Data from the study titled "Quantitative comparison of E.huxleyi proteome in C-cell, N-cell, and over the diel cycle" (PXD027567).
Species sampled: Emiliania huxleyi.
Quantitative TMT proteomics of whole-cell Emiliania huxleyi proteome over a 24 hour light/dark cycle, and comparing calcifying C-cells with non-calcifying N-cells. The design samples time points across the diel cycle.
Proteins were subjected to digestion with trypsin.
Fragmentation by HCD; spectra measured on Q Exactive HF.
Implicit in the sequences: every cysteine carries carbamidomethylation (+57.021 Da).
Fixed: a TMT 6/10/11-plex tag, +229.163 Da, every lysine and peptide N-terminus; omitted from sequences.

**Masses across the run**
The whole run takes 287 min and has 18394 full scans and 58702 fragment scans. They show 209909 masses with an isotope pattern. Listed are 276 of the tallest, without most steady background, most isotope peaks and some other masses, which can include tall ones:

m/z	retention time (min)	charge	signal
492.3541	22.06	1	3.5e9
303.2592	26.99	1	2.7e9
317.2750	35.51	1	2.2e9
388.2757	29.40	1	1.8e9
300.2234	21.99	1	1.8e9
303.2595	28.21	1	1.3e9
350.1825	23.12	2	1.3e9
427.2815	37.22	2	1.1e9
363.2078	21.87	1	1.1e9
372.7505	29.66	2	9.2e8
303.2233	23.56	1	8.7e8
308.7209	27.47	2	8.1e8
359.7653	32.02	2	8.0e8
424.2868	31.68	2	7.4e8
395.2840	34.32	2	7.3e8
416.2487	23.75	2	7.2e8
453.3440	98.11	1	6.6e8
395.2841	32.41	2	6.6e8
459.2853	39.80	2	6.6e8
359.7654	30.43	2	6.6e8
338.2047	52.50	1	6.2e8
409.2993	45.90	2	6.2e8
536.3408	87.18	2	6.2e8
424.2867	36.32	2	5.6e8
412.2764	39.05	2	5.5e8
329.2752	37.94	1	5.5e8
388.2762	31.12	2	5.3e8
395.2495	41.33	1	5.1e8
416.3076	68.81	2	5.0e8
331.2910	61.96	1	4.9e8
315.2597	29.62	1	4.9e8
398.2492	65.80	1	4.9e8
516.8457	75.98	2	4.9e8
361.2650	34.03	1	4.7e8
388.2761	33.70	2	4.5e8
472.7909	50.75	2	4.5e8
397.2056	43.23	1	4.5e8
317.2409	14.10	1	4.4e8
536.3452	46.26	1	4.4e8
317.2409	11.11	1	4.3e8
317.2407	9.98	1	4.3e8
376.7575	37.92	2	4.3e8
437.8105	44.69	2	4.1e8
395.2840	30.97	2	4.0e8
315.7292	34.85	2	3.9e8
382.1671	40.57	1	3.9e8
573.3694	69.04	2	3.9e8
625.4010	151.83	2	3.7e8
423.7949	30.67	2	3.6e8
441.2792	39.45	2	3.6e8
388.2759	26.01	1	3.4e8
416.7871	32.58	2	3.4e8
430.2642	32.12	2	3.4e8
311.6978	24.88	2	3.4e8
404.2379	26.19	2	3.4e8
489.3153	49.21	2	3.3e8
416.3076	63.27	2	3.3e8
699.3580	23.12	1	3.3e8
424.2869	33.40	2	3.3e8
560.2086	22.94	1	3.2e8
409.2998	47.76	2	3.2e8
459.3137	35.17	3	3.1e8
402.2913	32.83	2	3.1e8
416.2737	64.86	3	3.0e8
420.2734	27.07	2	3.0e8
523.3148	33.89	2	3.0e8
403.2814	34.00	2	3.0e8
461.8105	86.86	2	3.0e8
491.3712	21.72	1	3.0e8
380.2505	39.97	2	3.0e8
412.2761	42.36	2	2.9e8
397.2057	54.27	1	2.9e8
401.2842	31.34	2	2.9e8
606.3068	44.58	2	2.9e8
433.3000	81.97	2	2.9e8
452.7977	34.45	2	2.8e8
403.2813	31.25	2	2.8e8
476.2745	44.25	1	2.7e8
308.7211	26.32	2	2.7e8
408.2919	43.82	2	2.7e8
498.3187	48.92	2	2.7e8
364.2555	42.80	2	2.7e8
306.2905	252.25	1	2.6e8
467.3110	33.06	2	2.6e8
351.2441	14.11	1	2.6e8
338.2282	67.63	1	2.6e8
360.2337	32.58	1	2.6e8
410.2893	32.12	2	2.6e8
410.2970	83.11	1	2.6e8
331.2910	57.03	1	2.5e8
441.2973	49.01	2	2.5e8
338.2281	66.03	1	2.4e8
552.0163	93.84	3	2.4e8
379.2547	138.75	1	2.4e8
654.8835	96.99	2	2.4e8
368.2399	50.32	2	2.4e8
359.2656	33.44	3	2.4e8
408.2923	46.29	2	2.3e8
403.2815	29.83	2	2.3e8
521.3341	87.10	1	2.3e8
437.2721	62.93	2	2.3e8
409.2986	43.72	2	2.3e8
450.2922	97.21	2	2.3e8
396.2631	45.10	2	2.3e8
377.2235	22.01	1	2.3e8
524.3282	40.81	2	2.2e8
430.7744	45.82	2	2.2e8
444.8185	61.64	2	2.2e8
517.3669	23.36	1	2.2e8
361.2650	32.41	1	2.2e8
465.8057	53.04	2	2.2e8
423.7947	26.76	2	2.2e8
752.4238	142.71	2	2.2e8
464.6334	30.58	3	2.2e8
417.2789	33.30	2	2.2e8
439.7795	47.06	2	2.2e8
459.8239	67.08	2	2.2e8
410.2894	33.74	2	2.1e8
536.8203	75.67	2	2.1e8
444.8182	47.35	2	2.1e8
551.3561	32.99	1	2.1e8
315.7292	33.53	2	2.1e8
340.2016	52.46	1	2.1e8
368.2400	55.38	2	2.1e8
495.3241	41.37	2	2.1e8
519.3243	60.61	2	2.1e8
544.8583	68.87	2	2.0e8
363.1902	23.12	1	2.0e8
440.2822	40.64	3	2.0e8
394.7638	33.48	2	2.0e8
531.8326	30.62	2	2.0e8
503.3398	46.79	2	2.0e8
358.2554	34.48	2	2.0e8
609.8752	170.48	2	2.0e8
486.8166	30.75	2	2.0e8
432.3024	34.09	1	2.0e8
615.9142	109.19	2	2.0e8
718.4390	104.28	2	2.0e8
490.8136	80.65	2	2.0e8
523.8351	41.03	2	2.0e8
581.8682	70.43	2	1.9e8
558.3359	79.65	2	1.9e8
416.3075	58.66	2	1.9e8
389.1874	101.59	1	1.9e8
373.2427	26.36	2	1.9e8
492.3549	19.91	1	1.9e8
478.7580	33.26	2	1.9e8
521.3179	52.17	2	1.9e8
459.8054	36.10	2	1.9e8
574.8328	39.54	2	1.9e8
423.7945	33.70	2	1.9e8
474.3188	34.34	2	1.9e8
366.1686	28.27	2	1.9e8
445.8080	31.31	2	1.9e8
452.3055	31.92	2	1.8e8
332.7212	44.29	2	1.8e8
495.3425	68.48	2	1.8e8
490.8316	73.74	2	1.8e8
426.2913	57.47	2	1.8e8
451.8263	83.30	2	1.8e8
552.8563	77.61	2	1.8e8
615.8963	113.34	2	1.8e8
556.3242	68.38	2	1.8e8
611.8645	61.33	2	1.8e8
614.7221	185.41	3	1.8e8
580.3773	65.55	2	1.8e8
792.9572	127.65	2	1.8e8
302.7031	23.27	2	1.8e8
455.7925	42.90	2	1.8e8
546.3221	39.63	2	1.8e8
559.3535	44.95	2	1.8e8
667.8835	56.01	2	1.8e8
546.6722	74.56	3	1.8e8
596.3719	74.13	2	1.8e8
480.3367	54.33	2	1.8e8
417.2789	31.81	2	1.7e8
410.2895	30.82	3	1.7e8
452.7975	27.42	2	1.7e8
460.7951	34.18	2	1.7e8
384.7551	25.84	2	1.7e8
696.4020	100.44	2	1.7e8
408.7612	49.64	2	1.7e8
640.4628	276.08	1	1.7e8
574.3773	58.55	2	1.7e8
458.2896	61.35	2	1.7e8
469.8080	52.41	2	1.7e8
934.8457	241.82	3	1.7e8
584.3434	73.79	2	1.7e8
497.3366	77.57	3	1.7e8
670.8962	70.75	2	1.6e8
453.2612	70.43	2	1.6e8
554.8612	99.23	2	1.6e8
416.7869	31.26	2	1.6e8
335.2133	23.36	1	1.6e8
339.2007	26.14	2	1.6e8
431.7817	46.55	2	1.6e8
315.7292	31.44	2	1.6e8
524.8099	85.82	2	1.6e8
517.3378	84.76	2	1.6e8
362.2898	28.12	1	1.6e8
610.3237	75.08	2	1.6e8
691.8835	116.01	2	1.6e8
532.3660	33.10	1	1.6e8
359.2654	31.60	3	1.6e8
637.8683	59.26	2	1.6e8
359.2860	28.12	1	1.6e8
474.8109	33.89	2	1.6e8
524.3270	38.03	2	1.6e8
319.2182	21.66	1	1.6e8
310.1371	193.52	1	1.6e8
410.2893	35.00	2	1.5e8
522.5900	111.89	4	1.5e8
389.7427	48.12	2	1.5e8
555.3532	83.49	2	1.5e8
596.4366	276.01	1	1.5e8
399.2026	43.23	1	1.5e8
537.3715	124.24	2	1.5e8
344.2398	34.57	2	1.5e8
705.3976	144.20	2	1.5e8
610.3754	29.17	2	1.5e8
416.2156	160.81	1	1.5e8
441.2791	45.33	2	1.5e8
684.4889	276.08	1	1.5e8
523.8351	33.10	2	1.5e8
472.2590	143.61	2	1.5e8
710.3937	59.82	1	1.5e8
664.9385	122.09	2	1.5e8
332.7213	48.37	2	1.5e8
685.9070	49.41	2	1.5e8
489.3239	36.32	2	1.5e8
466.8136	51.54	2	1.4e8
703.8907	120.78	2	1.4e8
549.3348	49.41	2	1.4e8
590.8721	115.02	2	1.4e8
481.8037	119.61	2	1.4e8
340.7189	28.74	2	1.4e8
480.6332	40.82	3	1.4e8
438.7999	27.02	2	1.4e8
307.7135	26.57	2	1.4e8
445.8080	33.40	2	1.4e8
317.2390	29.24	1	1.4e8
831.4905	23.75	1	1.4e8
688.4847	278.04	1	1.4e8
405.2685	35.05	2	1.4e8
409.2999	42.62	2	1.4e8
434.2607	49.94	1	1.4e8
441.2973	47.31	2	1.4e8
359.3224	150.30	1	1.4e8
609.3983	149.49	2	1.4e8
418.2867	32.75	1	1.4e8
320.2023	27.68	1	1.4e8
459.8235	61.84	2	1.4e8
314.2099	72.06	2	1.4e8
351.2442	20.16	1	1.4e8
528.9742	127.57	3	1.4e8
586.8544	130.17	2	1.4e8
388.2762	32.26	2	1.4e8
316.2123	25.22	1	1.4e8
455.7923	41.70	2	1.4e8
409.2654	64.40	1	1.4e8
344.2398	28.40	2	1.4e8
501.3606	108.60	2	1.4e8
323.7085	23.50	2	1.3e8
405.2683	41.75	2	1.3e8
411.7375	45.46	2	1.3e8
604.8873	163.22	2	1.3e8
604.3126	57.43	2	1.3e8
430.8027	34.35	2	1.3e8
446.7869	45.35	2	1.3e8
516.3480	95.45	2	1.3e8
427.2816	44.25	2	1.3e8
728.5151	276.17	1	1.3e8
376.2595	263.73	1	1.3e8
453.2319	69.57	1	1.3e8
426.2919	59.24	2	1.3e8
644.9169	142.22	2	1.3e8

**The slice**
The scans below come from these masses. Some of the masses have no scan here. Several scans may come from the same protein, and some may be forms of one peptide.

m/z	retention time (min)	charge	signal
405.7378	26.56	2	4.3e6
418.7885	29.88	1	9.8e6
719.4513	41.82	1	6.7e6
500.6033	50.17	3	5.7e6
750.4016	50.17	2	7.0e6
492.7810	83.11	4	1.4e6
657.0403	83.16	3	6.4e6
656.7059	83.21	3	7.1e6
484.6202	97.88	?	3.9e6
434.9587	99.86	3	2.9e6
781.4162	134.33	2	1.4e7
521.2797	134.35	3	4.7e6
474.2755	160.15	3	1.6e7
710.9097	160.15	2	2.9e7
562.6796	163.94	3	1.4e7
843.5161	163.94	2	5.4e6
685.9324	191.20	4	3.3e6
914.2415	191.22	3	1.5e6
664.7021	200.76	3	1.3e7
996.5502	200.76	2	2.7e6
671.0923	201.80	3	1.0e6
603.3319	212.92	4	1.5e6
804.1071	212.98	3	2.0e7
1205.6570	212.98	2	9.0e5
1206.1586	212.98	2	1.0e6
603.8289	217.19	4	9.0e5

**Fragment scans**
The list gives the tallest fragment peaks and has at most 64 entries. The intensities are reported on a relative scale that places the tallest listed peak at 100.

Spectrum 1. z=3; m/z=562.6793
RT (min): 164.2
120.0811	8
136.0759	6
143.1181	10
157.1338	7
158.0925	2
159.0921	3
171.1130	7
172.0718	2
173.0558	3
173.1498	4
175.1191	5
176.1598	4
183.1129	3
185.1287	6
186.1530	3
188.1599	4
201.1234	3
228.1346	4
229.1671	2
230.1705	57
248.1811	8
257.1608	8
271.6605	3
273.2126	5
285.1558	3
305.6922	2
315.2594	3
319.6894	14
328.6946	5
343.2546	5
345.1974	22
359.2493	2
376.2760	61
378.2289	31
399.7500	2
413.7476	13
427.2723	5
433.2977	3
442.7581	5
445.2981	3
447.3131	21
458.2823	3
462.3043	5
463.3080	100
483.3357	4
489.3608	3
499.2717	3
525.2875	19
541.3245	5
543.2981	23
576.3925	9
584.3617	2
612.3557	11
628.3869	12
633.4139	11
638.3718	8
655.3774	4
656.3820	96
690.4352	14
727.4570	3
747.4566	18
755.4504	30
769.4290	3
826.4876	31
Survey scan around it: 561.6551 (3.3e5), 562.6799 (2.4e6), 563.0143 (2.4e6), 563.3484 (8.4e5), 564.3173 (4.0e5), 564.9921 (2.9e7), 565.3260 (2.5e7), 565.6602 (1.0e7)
ID: DPTIVALGGGISK (confidence 0.99)
From: Adenosine kinase (EMIHUDRAFT_434127, R1F2Z0)
Ion assignments:
int VA-CO: 143.1181
int AL-CO: 157.1338
int VA: 171.1130
int GGG: 172.0718
int IS-H2O: 183.1129
int AL: 185.1287
int IS: 201.1234
int LGG: 228.1346
intact tag: 230.1705
int LGGG: 285.1558
b1: 345.1974
y1-NH3: 359.2493
y1: 376.2760
y2-H2O: 445.2981
y2: 463.3080
b3-H2O: 525.2875
b3: 543.2981
y3: 576.3925
a4: 628.3869
y4: 633.4139
b4-H2O: 638.3718
b4: 656.3820
y5: 690.4352
a5: 727.4570
y6: 747.4566
b5: 755.4504
b6: 826.4876

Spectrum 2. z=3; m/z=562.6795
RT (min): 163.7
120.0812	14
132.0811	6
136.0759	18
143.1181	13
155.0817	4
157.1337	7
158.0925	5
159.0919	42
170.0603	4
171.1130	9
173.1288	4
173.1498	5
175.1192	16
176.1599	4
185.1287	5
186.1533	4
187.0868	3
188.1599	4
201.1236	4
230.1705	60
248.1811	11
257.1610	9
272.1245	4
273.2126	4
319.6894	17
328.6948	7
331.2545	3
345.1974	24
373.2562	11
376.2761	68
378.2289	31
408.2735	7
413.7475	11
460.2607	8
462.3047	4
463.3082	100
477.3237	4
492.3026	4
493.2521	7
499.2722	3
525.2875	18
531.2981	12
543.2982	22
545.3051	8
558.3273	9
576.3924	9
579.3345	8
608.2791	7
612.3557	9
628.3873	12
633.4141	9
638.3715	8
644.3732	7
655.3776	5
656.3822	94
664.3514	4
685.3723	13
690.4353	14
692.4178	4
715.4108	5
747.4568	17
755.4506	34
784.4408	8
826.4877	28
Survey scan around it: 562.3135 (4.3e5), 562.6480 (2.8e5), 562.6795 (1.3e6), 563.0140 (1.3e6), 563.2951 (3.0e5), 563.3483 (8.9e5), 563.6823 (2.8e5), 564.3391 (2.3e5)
The same precursor as scan 1. Recurring here: scan 1's b5, b6, y1, y2, y3, y4, y5 and y6.
ID: DPTIVALGGGISK (confidence 0.99)
From: Adenosine kinase (EMIHUDRAFT_434127, R1F2Z0)
Ion assignments:
int VA-CO: 143.1181
int AL-CO: 157.1337
int VA: 171.1130
int IS-CO: 173.1288
int AL: 185.1287
int IS: 201.1236
intact tag: 230.1705
b1: 345.1974
y1: 376.2761
y2: 463.3082
b3-H2O: 525.2875
b3: 543.2982
y3: 576.3924
a4: 628.3873
y4: 633.4141
b4-H2O: 638.3715
b4: 656.3822
y5: 690.4353
y6: 747.4568
b5: 755.4506
b6: 826.4877

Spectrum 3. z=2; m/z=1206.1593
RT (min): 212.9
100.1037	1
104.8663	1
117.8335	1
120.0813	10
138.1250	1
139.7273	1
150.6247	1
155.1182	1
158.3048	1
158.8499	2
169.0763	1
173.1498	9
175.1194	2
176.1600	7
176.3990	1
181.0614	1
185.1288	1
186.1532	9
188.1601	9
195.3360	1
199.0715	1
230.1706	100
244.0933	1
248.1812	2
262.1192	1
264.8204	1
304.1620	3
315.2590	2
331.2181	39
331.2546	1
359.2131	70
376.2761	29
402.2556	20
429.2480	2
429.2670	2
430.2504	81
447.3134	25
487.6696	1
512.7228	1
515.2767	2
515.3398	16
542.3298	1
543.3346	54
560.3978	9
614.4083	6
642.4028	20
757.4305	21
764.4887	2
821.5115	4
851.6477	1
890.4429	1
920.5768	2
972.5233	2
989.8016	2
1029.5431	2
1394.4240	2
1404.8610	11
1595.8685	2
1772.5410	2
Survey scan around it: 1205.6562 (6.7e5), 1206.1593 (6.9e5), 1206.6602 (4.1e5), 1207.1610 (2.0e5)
ID: EALVDTNGAGDAFVGGFLAK with an M+1 precursor (confidence 0.99)
From: Adenosine kinase (EMIHUDRAFT_434127, R1F2Z0)
Ion assignments:
F immonium: 120.0813
int AL: 185.1288
intact tag: 230.1706
int AGD: 244.0933
int GGF: 262.1192
a1: 331.2181
b1: 359.2131
y1: 376.2761
a2: 402.2556
b2: 430.2504
y2: 447.3134
a3: 515.3398
b3: 543.3346
y3: 560.3978
a4: 614.4083
b4: 642.4028
b5: 757.4305
y5: 764.4887
y6: 821.5115
y7: 920.5768
b7: 972.5233
b8: 1029.5431

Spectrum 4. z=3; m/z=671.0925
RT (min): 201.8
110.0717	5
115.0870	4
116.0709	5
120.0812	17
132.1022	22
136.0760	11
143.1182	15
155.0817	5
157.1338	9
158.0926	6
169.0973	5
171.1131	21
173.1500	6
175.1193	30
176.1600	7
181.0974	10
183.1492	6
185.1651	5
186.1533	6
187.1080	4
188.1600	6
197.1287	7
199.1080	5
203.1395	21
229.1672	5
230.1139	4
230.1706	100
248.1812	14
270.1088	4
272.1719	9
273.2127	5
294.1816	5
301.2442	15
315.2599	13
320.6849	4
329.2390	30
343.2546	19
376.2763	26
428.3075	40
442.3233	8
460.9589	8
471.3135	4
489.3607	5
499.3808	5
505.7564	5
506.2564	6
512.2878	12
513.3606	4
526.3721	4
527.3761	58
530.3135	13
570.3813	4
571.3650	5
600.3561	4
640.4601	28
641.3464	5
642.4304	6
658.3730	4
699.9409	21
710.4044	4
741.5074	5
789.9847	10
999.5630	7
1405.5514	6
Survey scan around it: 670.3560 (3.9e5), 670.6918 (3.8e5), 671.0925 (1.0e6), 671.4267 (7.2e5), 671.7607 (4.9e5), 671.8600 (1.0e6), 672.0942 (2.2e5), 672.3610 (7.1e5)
ID: VVVITQGKDPTIVAL (confidence 0.99)
From: Adenosine kinase (EMIHUDRAFT_434127, R1F2Z0)
Ion assignments:
y1: 132.1022
y2: 203.1395
intact tag: 230.1706
a1: 301.2442
b1: 329.2390
b2: 428.3075
a3: 499.3808
b3: 527.3761
int GKD: 530.3135
b4: 640.4601
b8 2+: 642.4304
int QGKD: 658.3730
b9 2+: 699.9409
y7-H2O: 710.4044
b5: 741.5074
b11-H2O 2+: 789.9847

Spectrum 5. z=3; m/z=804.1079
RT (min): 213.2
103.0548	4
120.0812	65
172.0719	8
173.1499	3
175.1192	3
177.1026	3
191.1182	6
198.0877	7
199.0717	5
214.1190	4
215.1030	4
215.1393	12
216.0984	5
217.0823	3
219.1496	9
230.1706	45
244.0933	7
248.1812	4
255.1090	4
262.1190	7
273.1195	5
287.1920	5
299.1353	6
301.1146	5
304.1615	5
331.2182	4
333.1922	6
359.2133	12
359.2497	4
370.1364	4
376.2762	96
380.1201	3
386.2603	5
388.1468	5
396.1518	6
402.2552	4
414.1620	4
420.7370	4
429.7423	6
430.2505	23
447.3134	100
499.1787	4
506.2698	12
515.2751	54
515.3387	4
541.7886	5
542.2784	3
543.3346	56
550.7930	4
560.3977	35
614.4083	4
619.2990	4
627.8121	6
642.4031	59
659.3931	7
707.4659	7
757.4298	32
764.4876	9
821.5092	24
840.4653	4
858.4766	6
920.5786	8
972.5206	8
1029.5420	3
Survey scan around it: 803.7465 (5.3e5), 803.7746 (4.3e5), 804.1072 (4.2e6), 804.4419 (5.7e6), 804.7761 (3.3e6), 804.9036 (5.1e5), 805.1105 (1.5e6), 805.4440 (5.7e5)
ID: EALVDTNGAGDAFVGGFLAK (confidence 0.99)
From: Adenosine kinase (EMIHUDRAFT_434127, R1F2Z0)
Ion assignments:
F immonium: 120.0812
int NG: 172.0719
int TN-H2O: 198.0877
int DT-H2O: 199.0717
int VGG: 214.1190
int VD: 215.1030
int TN: 216.0984
int DT: 217.0823
intact tag: 230.1706
int AGD: 244.0933
int TNG-H2O: 255.1090
int GGF: 262.1190
int TNG: 273.1195
int GAGD: 301.1146
a1: 331.2182
b1: 359.2133
y1-NH3: 359.2497
y1: 376.2762
int DTNG: 388.1468
a2: 402.2552
b2: 430.2505
y2: 447.3134
a3: 515.3387
b3: 543.3346
y3: 560.3977
a4: 614.4083
b4: 642.4031
y4: 707.4659
b5: 757.4298
y5: 764.4876
y6: 821.5092
b6-H2O: 840.4653
b6: 858.4766
y7: 920.5786
b7: 972.5206
b8: 1029.5420

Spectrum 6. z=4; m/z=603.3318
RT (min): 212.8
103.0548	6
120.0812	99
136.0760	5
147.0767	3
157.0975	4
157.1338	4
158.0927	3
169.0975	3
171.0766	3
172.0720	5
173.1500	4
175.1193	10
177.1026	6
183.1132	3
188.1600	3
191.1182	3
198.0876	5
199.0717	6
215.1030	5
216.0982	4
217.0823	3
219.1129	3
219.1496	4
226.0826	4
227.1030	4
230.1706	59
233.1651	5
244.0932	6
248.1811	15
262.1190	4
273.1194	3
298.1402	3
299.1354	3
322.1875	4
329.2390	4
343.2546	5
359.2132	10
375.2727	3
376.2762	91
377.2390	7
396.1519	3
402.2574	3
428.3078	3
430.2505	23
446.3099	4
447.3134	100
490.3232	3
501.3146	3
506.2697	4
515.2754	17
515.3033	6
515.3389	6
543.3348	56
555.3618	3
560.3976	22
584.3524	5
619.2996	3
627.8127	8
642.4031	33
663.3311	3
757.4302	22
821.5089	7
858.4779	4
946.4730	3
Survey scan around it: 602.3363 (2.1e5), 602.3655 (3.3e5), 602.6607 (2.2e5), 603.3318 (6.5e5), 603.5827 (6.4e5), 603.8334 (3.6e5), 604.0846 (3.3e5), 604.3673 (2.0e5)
The same neutral mass as scan 5, at another charge and at about the same time. Shared peaks include scan 5's b3, b4, b5, b6, y1, y2, y3 and y6.
ID: EALVDTNGAGDAFVGGFLAK (confidence 0.99)
From: Adenosine kinase (EMIHUDRAFT_434127, R1F2Z0)
Ion assignments:
F immonium: 120.0812
int VG: 157.0975
int NG: 172.0720
int AF-CO: 191.1182
int TN-H2O: 198.0876
int DT-H2O: 199.0717
int VD: 215.1030
int TN: 216.0982
int DT: 217.0823
int AF: 219.1129
intact tag: 230.1706
int AGD: 244.0932
int GGF: 262.1190
int TNG: 273.1194
b1: 359.2132
y1: 376.2762
a2: 402.2574
b2: 430.2505
y2: 447.3134
a3: 515.3389
b3: 543.3348
y3: 560.3976
b4: 642.4031
b5: 757.4302
y6: 821.5089
b6: 858.4779

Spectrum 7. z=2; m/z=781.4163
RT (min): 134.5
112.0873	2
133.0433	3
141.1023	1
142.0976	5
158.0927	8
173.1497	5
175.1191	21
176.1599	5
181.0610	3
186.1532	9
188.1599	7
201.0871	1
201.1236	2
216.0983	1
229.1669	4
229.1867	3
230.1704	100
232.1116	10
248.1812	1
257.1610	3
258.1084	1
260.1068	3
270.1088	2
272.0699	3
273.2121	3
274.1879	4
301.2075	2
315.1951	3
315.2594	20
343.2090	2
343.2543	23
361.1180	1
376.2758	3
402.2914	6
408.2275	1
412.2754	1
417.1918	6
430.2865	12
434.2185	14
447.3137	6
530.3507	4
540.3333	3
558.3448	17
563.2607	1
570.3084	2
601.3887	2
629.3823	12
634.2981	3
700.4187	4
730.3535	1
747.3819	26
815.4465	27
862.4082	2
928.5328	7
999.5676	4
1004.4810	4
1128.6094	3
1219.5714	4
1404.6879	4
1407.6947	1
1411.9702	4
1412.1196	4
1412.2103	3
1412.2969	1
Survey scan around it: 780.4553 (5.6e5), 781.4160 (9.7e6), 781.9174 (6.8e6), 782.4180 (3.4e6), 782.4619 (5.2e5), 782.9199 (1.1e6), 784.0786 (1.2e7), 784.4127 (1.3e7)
ID: LSQAADLAECVR (confidence 0.99)
From: Adenosine kinase (EMIHUDRAFT_434127, R1F2Z0)
Ion assignments:
R-NH3 immonium: 112.0873
C(cam) immonium: 133.0433
y1-NH3: 158.0927
y1: 175.1191
int AE: 201.0871
int SQ: 216.0983
intact tag: 230.1704
int CV-CO: 232.1116
y2-NH3: 257.1610
int AAD: 258.1084
int CV: 260.1068
y2: 274.1879
a1: 315.2594
b1: 343.2543
int AEC: 361.1180
a2: 402.2914
b2-H2O: 412.2754
y3-NH3: 417.1918
b2: 430.2865
y3: 434.2185
a3: 530.3507
b3-H2O: 540.3333
b3: 558.3448
y4: 563.2607
a4: 601.3887
b4: 629.3823
y5: 634.2981
b5: 700.4187
y6-NH3: 730.3535
y6: 747.3819
b6: 815.4465
y7: 862.4082
b7: 928.5328
b8: 999.5676
y9: 1004.4810
b9: 1128.6094
y11: 1219.5714

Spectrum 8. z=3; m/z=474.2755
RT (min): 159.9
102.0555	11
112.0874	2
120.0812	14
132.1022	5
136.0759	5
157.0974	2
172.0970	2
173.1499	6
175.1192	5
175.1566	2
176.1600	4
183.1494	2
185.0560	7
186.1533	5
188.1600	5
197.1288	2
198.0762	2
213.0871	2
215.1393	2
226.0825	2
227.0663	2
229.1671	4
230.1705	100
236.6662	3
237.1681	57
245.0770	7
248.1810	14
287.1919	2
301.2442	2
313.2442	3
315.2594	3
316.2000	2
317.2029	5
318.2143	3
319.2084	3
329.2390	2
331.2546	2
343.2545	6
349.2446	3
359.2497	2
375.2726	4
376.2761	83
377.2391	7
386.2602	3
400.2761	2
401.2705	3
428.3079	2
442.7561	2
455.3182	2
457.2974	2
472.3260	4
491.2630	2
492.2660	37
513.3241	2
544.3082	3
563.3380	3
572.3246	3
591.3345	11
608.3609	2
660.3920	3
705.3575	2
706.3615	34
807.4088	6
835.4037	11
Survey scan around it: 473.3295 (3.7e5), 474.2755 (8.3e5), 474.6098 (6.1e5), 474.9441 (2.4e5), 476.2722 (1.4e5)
ID: FDVDELPK (confidence 0.99)
From: Adenosine kinase (EMIHUDRAFT_434127, R1F2Z0)
Ion assignments:
E immonium: 102.0555
F immonium: 120.0812
int DE-H2O: 227.0663
intact tag: 230.1705
y2 2+: 237.1681
int DE: 245.0770
a1: 349.2446
y1-NH3: 359.2497
y1: 376.2761
b1: 377.2391
y2-H2O: 455.3182
b2: 492.2660
a3: 563.3380
b3: 591.3345
b4: 706.3615
a5: 807.4088
b5: 835.4037

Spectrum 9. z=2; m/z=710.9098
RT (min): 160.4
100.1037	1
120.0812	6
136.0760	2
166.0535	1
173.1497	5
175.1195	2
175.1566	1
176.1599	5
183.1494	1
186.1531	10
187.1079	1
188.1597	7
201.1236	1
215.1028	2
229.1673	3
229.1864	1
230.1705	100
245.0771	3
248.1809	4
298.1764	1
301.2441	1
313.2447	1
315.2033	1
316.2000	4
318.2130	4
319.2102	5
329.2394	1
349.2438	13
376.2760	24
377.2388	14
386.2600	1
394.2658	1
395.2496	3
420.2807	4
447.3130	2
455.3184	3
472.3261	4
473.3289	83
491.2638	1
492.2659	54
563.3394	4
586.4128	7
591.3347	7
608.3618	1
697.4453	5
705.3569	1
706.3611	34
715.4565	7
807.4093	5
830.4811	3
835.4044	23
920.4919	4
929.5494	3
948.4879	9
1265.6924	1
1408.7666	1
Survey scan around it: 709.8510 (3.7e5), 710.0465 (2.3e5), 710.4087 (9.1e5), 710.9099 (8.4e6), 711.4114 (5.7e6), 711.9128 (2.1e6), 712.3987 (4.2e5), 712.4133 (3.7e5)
Same neutral mass as scan 8, in a different charge state. The peaks in common include that scan's b1, b2, b3, b4, b5 and y1.
ID: FDVDELPK (confidence 0.99)
From: Adenosine kinase (EMIHUDRAFT_434127, R1F2Z0)
Ion assignments:
F immonium: 120.0812
int DV-CO: 187.1079
int DV: 215.1028
intact tag: 230.1705
int DE: 245.0771
a1: 349.2438
y1: 376.2760
b1: 377.2388
y2-H2O: 455.3184
y2: 473.3289
b2: 492.2659
a3: 563.3394
y3: 586.4128
b3: 591.3347
y4-H2O: 697.4453
b4: 706.3611
y4: 715.4565
a5: 807.4093
y5: 830.4811
b5: 835.4044
a6: 920.4919
y6: 929.5494
b6: 948.4879

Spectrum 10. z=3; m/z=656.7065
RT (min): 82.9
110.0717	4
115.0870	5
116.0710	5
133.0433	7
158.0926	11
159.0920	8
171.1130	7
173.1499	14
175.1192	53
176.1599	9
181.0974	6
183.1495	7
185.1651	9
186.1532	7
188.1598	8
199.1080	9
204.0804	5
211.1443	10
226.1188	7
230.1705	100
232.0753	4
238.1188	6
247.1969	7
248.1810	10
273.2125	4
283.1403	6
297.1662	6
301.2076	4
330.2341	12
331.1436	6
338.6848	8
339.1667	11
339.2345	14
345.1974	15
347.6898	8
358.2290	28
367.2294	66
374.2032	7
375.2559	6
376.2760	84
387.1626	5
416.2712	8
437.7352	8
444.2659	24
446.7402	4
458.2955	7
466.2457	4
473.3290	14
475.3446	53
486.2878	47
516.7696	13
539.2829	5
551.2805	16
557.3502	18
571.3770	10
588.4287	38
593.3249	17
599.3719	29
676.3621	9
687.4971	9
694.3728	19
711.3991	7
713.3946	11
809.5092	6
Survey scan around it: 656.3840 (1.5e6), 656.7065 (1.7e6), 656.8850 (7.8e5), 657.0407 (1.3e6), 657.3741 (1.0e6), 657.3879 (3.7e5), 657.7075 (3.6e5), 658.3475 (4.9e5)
ID: HPETPTGTCAVLVK (confidence 0.99)
From: Adenosine kinase (EMIHUDRAFT_434127, R1F2Z0)
Ion assignments:
H immonium: 110.0717
C(cam) immonium: 133.0433
intact tag: 230.1705
b3 2+: 297.1662
int CAV: 331.1436
b4-H2O 2+: 338.6848
a1: 339.2345
b4 2+: 347.6898
b1: 367.2294
y1: 376.2760
b6-H2O 2+: 437.7352
b6 2+: 446.7402
b7-H2O 2+: 466.2457
y2: 475.3446
b8-H2O 2+: 516.7696
y3: 588.4287
b3: 593.3249
b4-H2O: 676.3621
y4: 687.4971
b4: 694.3728

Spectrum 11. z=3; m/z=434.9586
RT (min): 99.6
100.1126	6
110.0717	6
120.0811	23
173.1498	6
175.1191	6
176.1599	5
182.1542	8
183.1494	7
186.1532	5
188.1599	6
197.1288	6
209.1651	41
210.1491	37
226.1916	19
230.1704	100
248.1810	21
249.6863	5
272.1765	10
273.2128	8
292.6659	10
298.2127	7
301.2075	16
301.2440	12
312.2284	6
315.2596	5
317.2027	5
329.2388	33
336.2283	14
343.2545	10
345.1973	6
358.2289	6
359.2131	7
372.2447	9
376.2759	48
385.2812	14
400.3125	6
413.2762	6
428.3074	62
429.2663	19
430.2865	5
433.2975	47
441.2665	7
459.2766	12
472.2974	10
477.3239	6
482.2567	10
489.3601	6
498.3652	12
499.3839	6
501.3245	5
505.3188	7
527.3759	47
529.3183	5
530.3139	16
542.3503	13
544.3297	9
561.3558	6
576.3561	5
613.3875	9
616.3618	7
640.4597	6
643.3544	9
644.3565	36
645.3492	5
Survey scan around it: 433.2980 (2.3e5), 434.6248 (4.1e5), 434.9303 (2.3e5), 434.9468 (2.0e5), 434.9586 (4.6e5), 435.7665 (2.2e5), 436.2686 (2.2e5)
ID: VVVITQGK with an M+1 precursor (confidence 0.99)
From: Adenosine kinase (EMIHUDRAFT_434127, R1F2Z0)
Ion assignments:
intact tag: 230.1704
a1: 301.2440
int VVI: 312.2284
b1: 329.2388
y1: 376.2759
a2: 400.3125
int VVIT: 413.2762
b2: 428.3074
y6-NH3 2+: 429.2663
y2: 433.2975
a3: 499.3839
b3: 527.3759
y3-NH3: 544.3297
y3: 561.3558
b4: 640.4597

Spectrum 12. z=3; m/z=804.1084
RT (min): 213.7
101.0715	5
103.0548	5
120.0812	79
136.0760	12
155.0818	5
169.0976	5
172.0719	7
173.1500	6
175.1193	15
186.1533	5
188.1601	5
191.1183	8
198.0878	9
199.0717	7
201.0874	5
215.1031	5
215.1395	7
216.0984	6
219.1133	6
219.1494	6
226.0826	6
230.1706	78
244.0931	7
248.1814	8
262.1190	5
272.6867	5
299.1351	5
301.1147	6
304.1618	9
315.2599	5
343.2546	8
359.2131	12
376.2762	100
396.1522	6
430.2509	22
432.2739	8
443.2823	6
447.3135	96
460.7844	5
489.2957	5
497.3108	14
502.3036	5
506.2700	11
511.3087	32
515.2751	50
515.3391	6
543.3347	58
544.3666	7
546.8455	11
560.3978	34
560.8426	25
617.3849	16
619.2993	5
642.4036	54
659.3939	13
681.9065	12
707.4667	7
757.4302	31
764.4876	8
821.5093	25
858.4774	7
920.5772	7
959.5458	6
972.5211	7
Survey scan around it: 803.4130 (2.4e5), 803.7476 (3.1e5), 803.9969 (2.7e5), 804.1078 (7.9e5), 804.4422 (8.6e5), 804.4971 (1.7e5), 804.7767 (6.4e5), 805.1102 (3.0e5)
The same precursor as scan 5. Recurring here: scan 5's b7, y1, y2, y3, y4, y5, y6 and y7.
ID: EALVDTNGAGDAFVGGFLAK (confidence 0.99)
From: Adenosine kinase (EMIHUDRAFT_434127, R1F2Z0)
Ion assignments:
F immonium: 120.0812
int NG: 172.0719
int AF-CO: 191.1183
int TN-H2O: 198.0878
int VD: 215.1031
int TN: 216.0984
int AF: 219.1133
intact tag: 230.1706
int AGD: 244.0931
int GGF: 262.1190
int GAGD: 301.1147
b1: 359.2131
y1: 376.2762
b2: 430.2509
y2: 447.3135
a3: 515.3391
b3: 543.3347
y3: 560.3978
b4: 642.4036
y4: 707.4667
b5: 757.4302
y5: 764.4876
y6: 821.5093
b6: 858.4774
y7: 920.5772
b7: 972.5211

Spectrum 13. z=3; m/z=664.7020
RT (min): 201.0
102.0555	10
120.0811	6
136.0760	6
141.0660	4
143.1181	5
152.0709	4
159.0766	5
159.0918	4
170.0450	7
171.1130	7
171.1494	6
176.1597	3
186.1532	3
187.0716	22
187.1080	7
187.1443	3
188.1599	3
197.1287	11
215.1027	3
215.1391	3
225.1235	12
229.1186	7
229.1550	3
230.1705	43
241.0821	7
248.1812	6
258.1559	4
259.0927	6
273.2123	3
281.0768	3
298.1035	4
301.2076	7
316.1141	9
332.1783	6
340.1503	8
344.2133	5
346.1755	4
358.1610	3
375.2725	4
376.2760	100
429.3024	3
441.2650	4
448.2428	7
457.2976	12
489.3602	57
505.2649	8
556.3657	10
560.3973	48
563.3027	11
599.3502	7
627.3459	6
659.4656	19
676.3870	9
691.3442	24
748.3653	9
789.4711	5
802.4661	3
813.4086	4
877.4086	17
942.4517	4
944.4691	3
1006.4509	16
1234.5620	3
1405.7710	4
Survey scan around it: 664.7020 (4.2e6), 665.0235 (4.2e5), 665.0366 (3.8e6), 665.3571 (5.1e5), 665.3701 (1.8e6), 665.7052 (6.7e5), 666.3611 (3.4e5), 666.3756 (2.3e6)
ID: AM[Oxidation]GWGEELDVVALK (confidence 0.99)
From: Adenosine kinase (EMIHUDRAFT_434127, R1F2Z0)
Ion assignments:
E immonium: 102.0555
int VA-CO: 143.1181
int GE-CO: 159.0766
W immonium: 159.0918
int VA: 171.1130
int GE: 187.0716
int DV-CO: 187.1080
int DV: 215.1027
int LD: 229.1186
intact tag: 230.1705
int EE-H2O: 241.0821
int EE: 259.0927
a1: 273.2123
int GEE-H2O: 298.1035
b1: 301.2076
int GEE: 316.1141
int ELD-H2O: 340.1503
int ELD: 358.1610
y1: 376.2760
b3-CH4SO: 441.2650
b2: 448.2428
y2: 489.3602
b3: 505.2649
y3: 560.3973
b4-CH4SO: 627.3459
y4: 659.4656
b4: 691.3442
b5: 748.3653
b6-CH4SO: 813.4086
b6: 877.4086
b7-CH4SO: 942.4517
b7: 1006.4509
b9: 1234.5620

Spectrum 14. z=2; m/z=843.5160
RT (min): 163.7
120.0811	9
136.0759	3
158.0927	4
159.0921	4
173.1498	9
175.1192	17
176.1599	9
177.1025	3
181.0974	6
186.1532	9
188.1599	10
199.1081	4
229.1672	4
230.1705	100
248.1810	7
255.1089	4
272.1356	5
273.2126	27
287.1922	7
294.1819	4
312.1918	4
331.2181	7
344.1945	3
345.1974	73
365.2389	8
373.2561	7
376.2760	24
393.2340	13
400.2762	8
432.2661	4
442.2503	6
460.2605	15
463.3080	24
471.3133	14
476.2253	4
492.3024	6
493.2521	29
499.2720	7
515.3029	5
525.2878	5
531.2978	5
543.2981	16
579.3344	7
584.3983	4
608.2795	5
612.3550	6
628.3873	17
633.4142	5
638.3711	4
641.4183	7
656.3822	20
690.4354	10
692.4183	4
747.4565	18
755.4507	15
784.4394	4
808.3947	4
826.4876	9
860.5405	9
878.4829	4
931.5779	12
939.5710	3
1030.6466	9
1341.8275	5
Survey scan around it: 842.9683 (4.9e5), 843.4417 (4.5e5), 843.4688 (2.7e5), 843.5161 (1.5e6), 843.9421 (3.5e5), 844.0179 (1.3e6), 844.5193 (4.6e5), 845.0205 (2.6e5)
Same neutral mass as scan 2, at another charge and at about the same time. Shared peaks include that scan's b4, b5, b6, y1, y2, y4, y5 and y6.
ID: DPTIVALGGGISK (confidence 0.99)
From: Adenosine kinase (EMIHUDRAFT_434127, R1F2Z0)
Ion assignments:
intact tag: 230.1705
int PTI-H2O: 294.1819
int PTI: 312.1918
b1: 345.1974
y1: 376.2760
b2: 442.2503
y2: 463.3080
a3: 515.3029
b3-H2O: 525.2878
b3: 543.2981
a4: 628.3873
y4: 633.4142
b4-H2O: 638.3711
b4: 656.3822
y5: 690.4354
y6: 747.4565
b5: 755.4507
b6: 826.4876
y7: 860.5405
y8: 931.5779
b7: 939.5710
y9: 1030.6466
y12: 1341.8275

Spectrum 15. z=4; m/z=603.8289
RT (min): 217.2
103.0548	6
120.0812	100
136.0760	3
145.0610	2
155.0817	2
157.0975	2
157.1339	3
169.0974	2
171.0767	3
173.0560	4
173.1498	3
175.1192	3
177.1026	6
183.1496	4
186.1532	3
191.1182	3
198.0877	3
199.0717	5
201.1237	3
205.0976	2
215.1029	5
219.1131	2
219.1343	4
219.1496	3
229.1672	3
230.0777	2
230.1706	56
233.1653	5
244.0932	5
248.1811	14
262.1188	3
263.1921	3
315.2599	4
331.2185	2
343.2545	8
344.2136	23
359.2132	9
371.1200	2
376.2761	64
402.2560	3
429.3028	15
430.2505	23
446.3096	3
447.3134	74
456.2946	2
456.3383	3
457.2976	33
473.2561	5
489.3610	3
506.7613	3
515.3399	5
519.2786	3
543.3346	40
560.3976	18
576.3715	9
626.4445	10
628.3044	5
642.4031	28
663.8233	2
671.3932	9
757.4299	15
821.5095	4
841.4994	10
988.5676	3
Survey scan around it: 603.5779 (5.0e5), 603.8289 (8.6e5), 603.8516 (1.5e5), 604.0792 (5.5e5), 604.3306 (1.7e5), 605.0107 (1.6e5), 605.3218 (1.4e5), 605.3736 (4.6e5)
ID: EALVDTN[Deamidated]GAGDAFVGGFLAK with an M+1 precursor (confidence 0.90)
From: Adenosine kinase (EMIHUDRAFT_434127, R1F2Z0)
Ion assignments:
F immonium: 120.0812
int N[Deamidated]G-CO: 145.0610
int VG: 157.0975
int N[Deamidated]G: 173.0560
int GF-CO: 177.1026
int AF-CO: 191.1182
int GF: 205.0976
int VD: 215.1029
int AF: 219.1131
intact tag: 230.1706
int N[Deamidated]GA: 244.0932
int GGF: 262.1188
a1: 331.2185
b1: 359.2132
y1: 376.2761
a2: 402.2560
y2-H2O: 429.3028
b2: 430.2505
y2: 447.3134
a3: 515.3399
b3: 543.3346
y3: 560.3976
b4: 642.4031
b5: 757.4299
y6: 821.5095

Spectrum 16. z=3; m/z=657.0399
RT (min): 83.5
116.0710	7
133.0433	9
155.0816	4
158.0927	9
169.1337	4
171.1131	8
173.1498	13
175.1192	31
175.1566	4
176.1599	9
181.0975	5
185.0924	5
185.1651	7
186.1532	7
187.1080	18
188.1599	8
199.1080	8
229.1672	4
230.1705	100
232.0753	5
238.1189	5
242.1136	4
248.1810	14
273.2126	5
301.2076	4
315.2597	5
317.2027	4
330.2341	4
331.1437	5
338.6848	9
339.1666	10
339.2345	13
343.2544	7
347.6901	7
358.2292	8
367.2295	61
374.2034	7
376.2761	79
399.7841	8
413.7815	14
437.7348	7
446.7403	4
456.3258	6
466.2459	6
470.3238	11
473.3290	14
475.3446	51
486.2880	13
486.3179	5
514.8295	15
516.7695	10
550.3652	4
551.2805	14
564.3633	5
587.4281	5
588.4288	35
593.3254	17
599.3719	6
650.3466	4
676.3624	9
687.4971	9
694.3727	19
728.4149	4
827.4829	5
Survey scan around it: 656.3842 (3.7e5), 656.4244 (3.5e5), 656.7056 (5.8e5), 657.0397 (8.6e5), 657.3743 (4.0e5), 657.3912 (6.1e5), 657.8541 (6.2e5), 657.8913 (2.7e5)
ID: HPETPTGTCAVLVK with an M+1 precursor (confidence 0.99)
From: Adenosine kinase (EMIHUDRAFT_434127, R1F2Z0)
Ion assignments:
C(cam) immonium: 133.0433
int AV: 171.1131
int TP-H2O: 181.0975
int TP: 199.1080
intact tag: 230.1705
int CA: 232.0753
int CAV: 331.1437
b4-H2O 2+: 338.6848
a1: 339.2345
b4 2+: 347.6901
b1: 367.2295
y1: 376.2761
b6-H2O 2+: 437.7348
b6 2+: 446.7403
b7-H2O 2+: 466.2459
y2: 475.3446
b8-H2O 2+: 516.7695
y3: 588.4288
b3: 593.3254
b4-H2O: 676.3624
y4: 687.4971
b4: 694.3727

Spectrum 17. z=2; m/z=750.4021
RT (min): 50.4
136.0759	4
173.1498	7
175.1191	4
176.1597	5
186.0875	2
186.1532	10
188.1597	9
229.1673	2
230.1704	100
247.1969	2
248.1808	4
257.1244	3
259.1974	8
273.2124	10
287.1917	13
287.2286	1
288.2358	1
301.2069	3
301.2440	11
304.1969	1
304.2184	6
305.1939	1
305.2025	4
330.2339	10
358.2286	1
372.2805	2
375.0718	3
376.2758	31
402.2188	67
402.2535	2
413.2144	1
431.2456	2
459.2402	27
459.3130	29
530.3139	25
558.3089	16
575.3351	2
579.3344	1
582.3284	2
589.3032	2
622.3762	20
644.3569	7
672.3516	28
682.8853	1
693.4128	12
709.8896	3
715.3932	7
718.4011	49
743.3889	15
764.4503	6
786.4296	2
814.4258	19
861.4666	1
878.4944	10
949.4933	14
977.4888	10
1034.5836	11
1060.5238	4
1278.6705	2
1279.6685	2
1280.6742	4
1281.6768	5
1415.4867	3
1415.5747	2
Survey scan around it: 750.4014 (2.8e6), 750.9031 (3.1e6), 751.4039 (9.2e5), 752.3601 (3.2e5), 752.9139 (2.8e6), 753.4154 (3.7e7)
ID: GDGVNAAYM[Oxidation]K (confidence 0.99)
From: Adenosine kinase (EMIHUDRAFT_434127, R1F2Z0)
Ion assignments:
Y immonium: 136.0759
intact tag: 230.1704
int NAA: 257.1244
a1: 259.1974
b1: 287.1917
y1: 376.2758
b2: 402.2188
a3: 431.2456
b3: 459.2402
y2-CH4SO: 459.3130
a4: 530.3139
b4: 558.3089
y3-CH4SO: 622.3762
a5: 644.3569
b5: 672.3516
y4-CH4SO: 693.4128
a6: 715.3932
precursor-CH4SO 2+: 718.4011
b6: 743.3889
y5-CH4SO: 764.4503
a7: 786.4296
b7: 814.4258
y6-CH4SO: 878.4944
a8: 949.4933
b8: 977.4888
y8-CH4SO: 1034.5836
b9-CH4SO: 1060.5238

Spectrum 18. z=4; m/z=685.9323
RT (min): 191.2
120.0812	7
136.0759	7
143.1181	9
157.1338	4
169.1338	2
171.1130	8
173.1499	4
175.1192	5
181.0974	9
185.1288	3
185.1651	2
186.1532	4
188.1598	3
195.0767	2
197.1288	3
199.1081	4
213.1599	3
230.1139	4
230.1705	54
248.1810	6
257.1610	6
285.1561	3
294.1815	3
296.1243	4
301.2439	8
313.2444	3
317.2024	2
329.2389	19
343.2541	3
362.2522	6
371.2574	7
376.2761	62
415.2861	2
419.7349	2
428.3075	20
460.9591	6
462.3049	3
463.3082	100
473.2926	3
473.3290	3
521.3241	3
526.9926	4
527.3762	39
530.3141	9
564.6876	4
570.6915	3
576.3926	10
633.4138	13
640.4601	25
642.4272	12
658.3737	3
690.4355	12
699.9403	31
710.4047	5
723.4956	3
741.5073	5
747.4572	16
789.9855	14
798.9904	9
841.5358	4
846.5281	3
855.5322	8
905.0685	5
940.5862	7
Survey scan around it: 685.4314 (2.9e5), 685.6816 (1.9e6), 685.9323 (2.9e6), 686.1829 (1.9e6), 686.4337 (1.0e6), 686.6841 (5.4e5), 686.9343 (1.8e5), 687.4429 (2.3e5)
ID: VVVITQGKDPTIVALGGGISK with an M+1 precursor (confidence 0.99)
From: Adenosine kinase (EMIHUDRAFT_434127, R1F2Z0)
Ion assignments:
int VA-CO: 143.1181
int AL-CO: 157.1338
int VA: 171.1130
int PT-H2O: 181.0974
int AL: 185.1288
int VI-CO: 185.1651
int PT: 199.1081
int VI: 213.1599
int TQ: 230.1139
intact tag: 230.1705
int LGGG: 285.1561
a1: 301.2439
b1: 329.2389
y1: 376.2761
int GK: 415.2861
b2: 428.3075
y2: 463.3082
int KD: 473.2926
b3: 527.3762
int GKD: 530.3141
y3: 576.3926
y4: 633.4138
b4: 640.4601
b8 2+: 642.4272
int QGKD: 658.3737
y5: 690.4355
b9 2+: 699.9403
b5-H2O: 723.4956
b5: 741.5073
y6: 747.4572
b11-H2O 2+: 789.9855
b11 2+: 798.9904
b12-H2O 2+: 846.5281
b12 2+: 855.5322
b13 2+: 905.0685
b14 2+: 940.5862

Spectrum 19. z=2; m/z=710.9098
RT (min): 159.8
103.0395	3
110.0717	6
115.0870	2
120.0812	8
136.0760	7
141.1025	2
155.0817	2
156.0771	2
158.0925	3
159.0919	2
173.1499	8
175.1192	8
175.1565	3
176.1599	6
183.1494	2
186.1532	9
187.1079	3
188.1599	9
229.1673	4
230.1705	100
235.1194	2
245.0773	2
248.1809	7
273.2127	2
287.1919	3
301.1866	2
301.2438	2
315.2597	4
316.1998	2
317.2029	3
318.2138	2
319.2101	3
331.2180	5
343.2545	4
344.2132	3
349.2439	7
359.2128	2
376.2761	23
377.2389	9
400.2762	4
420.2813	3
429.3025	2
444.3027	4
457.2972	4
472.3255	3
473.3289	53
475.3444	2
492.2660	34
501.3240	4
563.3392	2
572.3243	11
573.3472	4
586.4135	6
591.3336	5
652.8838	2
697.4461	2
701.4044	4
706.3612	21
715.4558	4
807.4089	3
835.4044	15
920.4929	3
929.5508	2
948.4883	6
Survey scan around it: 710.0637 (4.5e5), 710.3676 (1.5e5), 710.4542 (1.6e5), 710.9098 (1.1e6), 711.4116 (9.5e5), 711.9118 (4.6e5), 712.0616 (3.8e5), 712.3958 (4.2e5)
Same precursor as scan 9. The peaks in common include scan 9's b4, b5, b6, y1, y2, y3, y4 and y6.
ID: FDVDELPK (confidence 0.99)
From: Adenosine kinase (EMIHUDRAFT_434127, R1F2Z0)
Ion assignments:
F immonium: 120.0812
intact tag: 230.1705
int DE: 245.0773
a1: 349.2439
y1: 376.2761
b1: 377.2389
y2: 473.3289
b2: 492.2660
a3: 563.3392
y3: 586.4135
b3: 591.3336
y4-H2O: 697.4461
b4: 706.3612
y4: 715.4558
a5: 807.4089
b5: 835.4044
a6: 920.4929
y6: 929.5508
b6: 948.4883

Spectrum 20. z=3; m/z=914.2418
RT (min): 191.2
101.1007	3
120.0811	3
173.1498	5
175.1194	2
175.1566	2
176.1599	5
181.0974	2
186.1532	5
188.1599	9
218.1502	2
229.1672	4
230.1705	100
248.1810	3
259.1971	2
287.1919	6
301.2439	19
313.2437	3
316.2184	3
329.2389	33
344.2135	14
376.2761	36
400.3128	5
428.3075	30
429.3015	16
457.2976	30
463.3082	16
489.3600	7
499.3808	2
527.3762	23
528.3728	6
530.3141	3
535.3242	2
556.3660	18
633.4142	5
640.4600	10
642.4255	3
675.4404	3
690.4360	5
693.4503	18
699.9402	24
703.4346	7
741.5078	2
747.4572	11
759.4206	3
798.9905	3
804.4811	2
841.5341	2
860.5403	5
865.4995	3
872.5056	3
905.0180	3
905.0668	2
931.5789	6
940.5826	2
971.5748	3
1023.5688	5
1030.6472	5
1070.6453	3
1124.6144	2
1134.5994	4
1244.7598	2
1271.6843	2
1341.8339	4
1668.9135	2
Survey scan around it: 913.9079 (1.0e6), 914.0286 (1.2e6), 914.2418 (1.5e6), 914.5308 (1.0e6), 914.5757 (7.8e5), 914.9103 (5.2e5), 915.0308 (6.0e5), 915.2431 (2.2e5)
ID: VVVITQGKDPTIVALGGGISK with an M+1 precursor (confidence 0.99)
From: Adenosine kinase (EMIHUDRAFT_434127, R1F2Z0)
Ion assignments:
intact tag: 230.1705
a1: 301.2439
b1: 329.2389
y1: 376.2761
a2: 400.3128
b2: 428.3075
y2: 463.3082
a3: 499.3808
b3: 527.3762
int GKD: 530.3141
y4: 633.4142
b4: 640.4600
b8 2+: 642.4255
y5: 690.4360
b9 2+: 699.9402
b5: 741.5078
y6: 747.4572
b11 2+: 798.9905
y7: 860.5403
b13 2+: 905.0668
y8: 931.5789
b14 2+: 940.5826
y9: 1030.6472
y12: 1341.8339

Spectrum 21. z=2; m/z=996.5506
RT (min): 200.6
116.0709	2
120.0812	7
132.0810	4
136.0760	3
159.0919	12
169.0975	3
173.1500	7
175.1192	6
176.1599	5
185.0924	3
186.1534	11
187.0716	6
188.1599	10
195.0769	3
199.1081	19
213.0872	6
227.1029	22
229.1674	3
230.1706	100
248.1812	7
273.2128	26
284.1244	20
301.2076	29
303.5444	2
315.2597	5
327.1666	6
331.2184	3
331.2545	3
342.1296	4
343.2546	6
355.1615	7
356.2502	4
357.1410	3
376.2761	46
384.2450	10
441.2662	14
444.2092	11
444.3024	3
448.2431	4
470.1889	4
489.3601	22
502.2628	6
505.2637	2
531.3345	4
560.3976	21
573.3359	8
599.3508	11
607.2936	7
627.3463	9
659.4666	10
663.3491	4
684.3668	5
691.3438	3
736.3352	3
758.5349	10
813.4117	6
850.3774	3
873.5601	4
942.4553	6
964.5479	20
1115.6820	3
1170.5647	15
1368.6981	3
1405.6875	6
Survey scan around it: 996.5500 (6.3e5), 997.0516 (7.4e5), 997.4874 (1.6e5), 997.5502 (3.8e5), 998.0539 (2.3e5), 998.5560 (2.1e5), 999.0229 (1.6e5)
The same neutral mass as scan 13, in a different charge state and at about the same time. The peaks in common include scan 13's b1, b2, b3, b4, y1, y2, y3 and y4.
ID: AM[Oxidation]GWGEELDVVALK (confidence 0.99)
From: Adenosine kinase (EMIHUDRAFT_434127, R1F2Z0)
Ion assignments:
W immonium: 159.0919
intact tag: 230.1706
a1: 273.2128
b1: 301.2076
y1: 376.2761
b2-CH4SO: 384.2450
b3-CH4SO: 441.2662
b2: 448.2431
y2: 489.3601
b3: 505.2637
y3: 560.3976
b4-CH4SO: 627.3463
y4: 659.4666
a4: 663.3491
b5-CH4SO: 684.3668
b4: 691.3438
y5: 758.5349
b6-CH4SO: 813.4117
y6: 873.5601
b7-CH4SO: 942.4553
precursor-CH4SO 2+: 964.5479
y8: 1115.6820
b9-CH4SO: 1170.5647
b11-CH4SO: 1368.6981

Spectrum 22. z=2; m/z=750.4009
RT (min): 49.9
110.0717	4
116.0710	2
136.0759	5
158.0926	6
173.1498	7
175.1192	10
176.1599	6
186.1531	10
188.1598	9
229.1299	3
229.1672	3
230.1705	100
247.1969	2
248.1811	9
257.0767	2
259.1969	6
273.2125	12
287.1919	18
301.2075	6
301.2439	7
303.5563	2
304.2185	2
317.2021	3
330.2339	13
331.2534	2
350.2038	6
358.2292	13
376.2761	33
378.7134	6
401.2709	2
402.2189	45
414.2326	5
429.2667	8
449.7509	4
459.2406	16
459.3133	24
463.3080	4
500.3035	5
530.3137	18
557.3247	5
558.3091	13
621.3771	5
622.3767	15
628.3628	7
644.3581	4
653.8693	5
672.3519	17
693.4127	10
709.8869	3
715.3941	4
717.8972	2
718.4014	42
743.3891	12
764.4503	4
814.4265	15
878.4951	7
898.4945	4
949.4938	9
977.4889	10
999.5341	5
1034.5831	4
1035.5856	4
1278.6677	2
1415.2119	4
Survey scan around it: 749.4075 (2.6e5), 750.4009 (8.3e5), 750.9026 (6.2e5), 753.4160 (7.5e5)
Same precursor as scan 17. Recurring here: scan 17's b2, b3, b4, b5, b6, b7, b8 and y1.
ID: GDGVNAAYM[Oxidation]K (confidence 0.99)
From: Adenosine kinase (EMIHUDRAFT_434127, R1F2Z0)
Ion assignments:
Y immonium: 136.0759
intact tag: 230.1705
a1: 259.1969
b1: 287.1919
y1: 376.2761
b2: 402.2189
b3: 459.2406
y2-CH4SO: 459.3133
a4: 530.3137
b4: 558.3091
y3-CH4SO: 622.3767
a5: 644.3581
b5: 672.3519
y4-CH4SO: 693.4127
a6: 715.3941
precursor-CH4SO 2+: 718.4014
b6: 743.3891
y5-CH4SO: 764.4503
b7: 814.4265
y6-CH4SO: 878.4951
a8: 949.4938
b8: 977.4889
y8-CH4SO: 1034.5831
y8-CH4SO iso1: 1035.5856

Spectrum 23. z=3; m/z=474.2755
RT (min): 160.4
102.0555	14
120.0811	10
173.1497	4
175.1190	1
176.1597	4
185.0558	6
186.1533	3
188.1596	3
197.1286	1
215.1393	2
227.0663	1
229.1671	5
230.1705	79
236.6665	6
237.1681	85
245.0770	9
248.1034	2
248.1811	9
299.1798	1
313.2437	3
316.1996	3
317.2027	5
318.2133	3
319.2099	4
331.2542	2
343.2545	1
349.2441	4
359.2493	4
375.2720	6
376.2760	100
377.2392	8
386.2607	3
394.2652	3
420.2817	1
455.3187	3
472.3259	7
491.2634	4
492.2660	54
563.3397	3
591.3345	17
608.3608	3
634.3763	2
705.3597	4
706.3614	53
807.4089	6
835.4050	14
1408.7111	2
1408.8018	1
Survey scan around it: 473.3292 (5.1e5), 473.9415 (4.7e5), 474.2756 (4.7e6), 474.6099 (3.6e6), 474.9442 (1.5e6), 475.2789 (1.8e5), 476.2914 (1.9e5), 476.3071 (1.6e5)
The same precursor as scan 8. Shared peaks include scan 8's b1, b2, b3, b4, b5, y1 and y2 2+.
ID: FDVDELPK (confidence 0.99)
From: Adenosine kinase (EMIHUDRAFT_434127, R1F2Z0)
Ion assignments:
E immonium: 102.0555
F immonium: 120.0811
int DE-H2O: 227.0663
intact tag: 230.1705
y2 2+: 237.1681
int DE: 245.0770
a1: 349.2441
y1-NH3: 359.2493
y1: 376.2760
b1: 377.2392
y2-H2O: 455.3187
b2: 492.2660
a3: 563.3397
b3: 591.3345
b4: 706.3614
a5: 807.4089
b5: 835.4050

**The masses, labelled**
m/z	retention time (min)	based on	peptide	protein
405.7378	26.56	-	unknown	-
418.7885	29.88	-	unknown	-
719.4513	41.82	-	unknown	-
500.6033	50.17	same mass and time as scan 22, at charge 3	GDGVNAAYM[Oxidation]K	Adenosine kinase (R1F2Z0)
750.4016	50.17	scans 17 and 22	GDGVNAAYM[Oxidation]K	Adenosine kinase (R1F2Z0)
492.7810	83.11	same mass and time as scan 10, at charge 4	HPETPTGTCAVLVK	Adenosine kinase (R1F2Z0)
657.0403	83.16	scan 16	HPETPTGTCAVLVK with an M+1 precursor	Adenosine kinase (R1F2Z0)
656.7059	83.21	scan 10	HPETPTGTCAVLVK	Adenosine kinase (R1F2Z0)
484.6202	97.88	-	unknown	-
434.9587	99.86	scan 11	VVVITQGK with an M+1 precursor	Adenosine kinase (R1F2Z0)
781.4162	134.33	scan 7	LSQAADLAECVR	Adenosine kinase (R1F2Z0)
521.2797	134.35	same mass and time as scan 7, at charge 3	LSQAADLAECVR	Adenosine kinase (R1F2Z0)
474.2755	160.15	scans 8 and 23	FDVDELPK	Adenosine kinase (R1F2Z0)
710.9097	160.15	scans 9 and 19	FDVDELPK	Adenosine kinase (R1F2Z0)
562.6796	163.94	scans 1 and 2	DPTIVALGGGISK	Adenosine kinase (R1F2Z0)
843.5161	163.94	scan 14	DPTIVALGGGISK	Adenosine kinase (R1F2Z0)
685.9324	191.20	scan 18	VVVITQGKDPTIVALGGGISK with an M+1 precursor	Adenosine kinase (R1F2Z0)
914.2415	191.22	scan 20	VVVITQGKDPTIVALGGGISK with an M+1 precursor	Adenosine kinase (R1F2Z0)
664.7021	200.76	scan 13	AM[Oxidation]GWGEELDVVALK	Adenosine kinase (R1F2Z0)
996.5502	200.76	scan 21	AM[Oxidation]GWGEELDVVALK	Adenosine kinase (R1F2Z0)
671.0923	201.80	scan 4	VVVITQGKDPTIVAL	Adenosine kinase (R1F2Z0)
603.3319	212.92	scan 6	EALVDTNGAGDAFVGGFLAK	Adenosine kinase (R1F2Z0)
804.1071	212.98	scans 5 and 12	EALVDTNGAGDAFVGGFLAK	Adenosine kinase (R1F2Z0)
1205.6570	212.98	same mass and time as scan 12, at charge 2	EALVDTNGAGDAFVGGFLAK	Adenosine kinase (R1F2Z0)
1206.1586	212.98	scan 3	EALVDTNGAGDAFVGGFLAK with an M+1 precursor	Adenosine kinase (R1F2Z0)
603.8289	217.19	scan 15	EALVDTN[Deamidated]GAGDAFVGGFLAK with an M+1 precursor	Adenosine kinase (R1F2Z0)

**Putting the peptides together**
- Scans 1, 2, 3, 4, 5, 6, 7, 8, 9, 10, 11, 12, 13, 14, 15, 16, 17, 18, 19, 20, 21, 22 and 23: 10 peptides of Adenosine kinase (EMIHUDRAFT_434127, R1F2Z0). These scans cover residues 101-124, 228-241 and 255-315 of its 340 residues.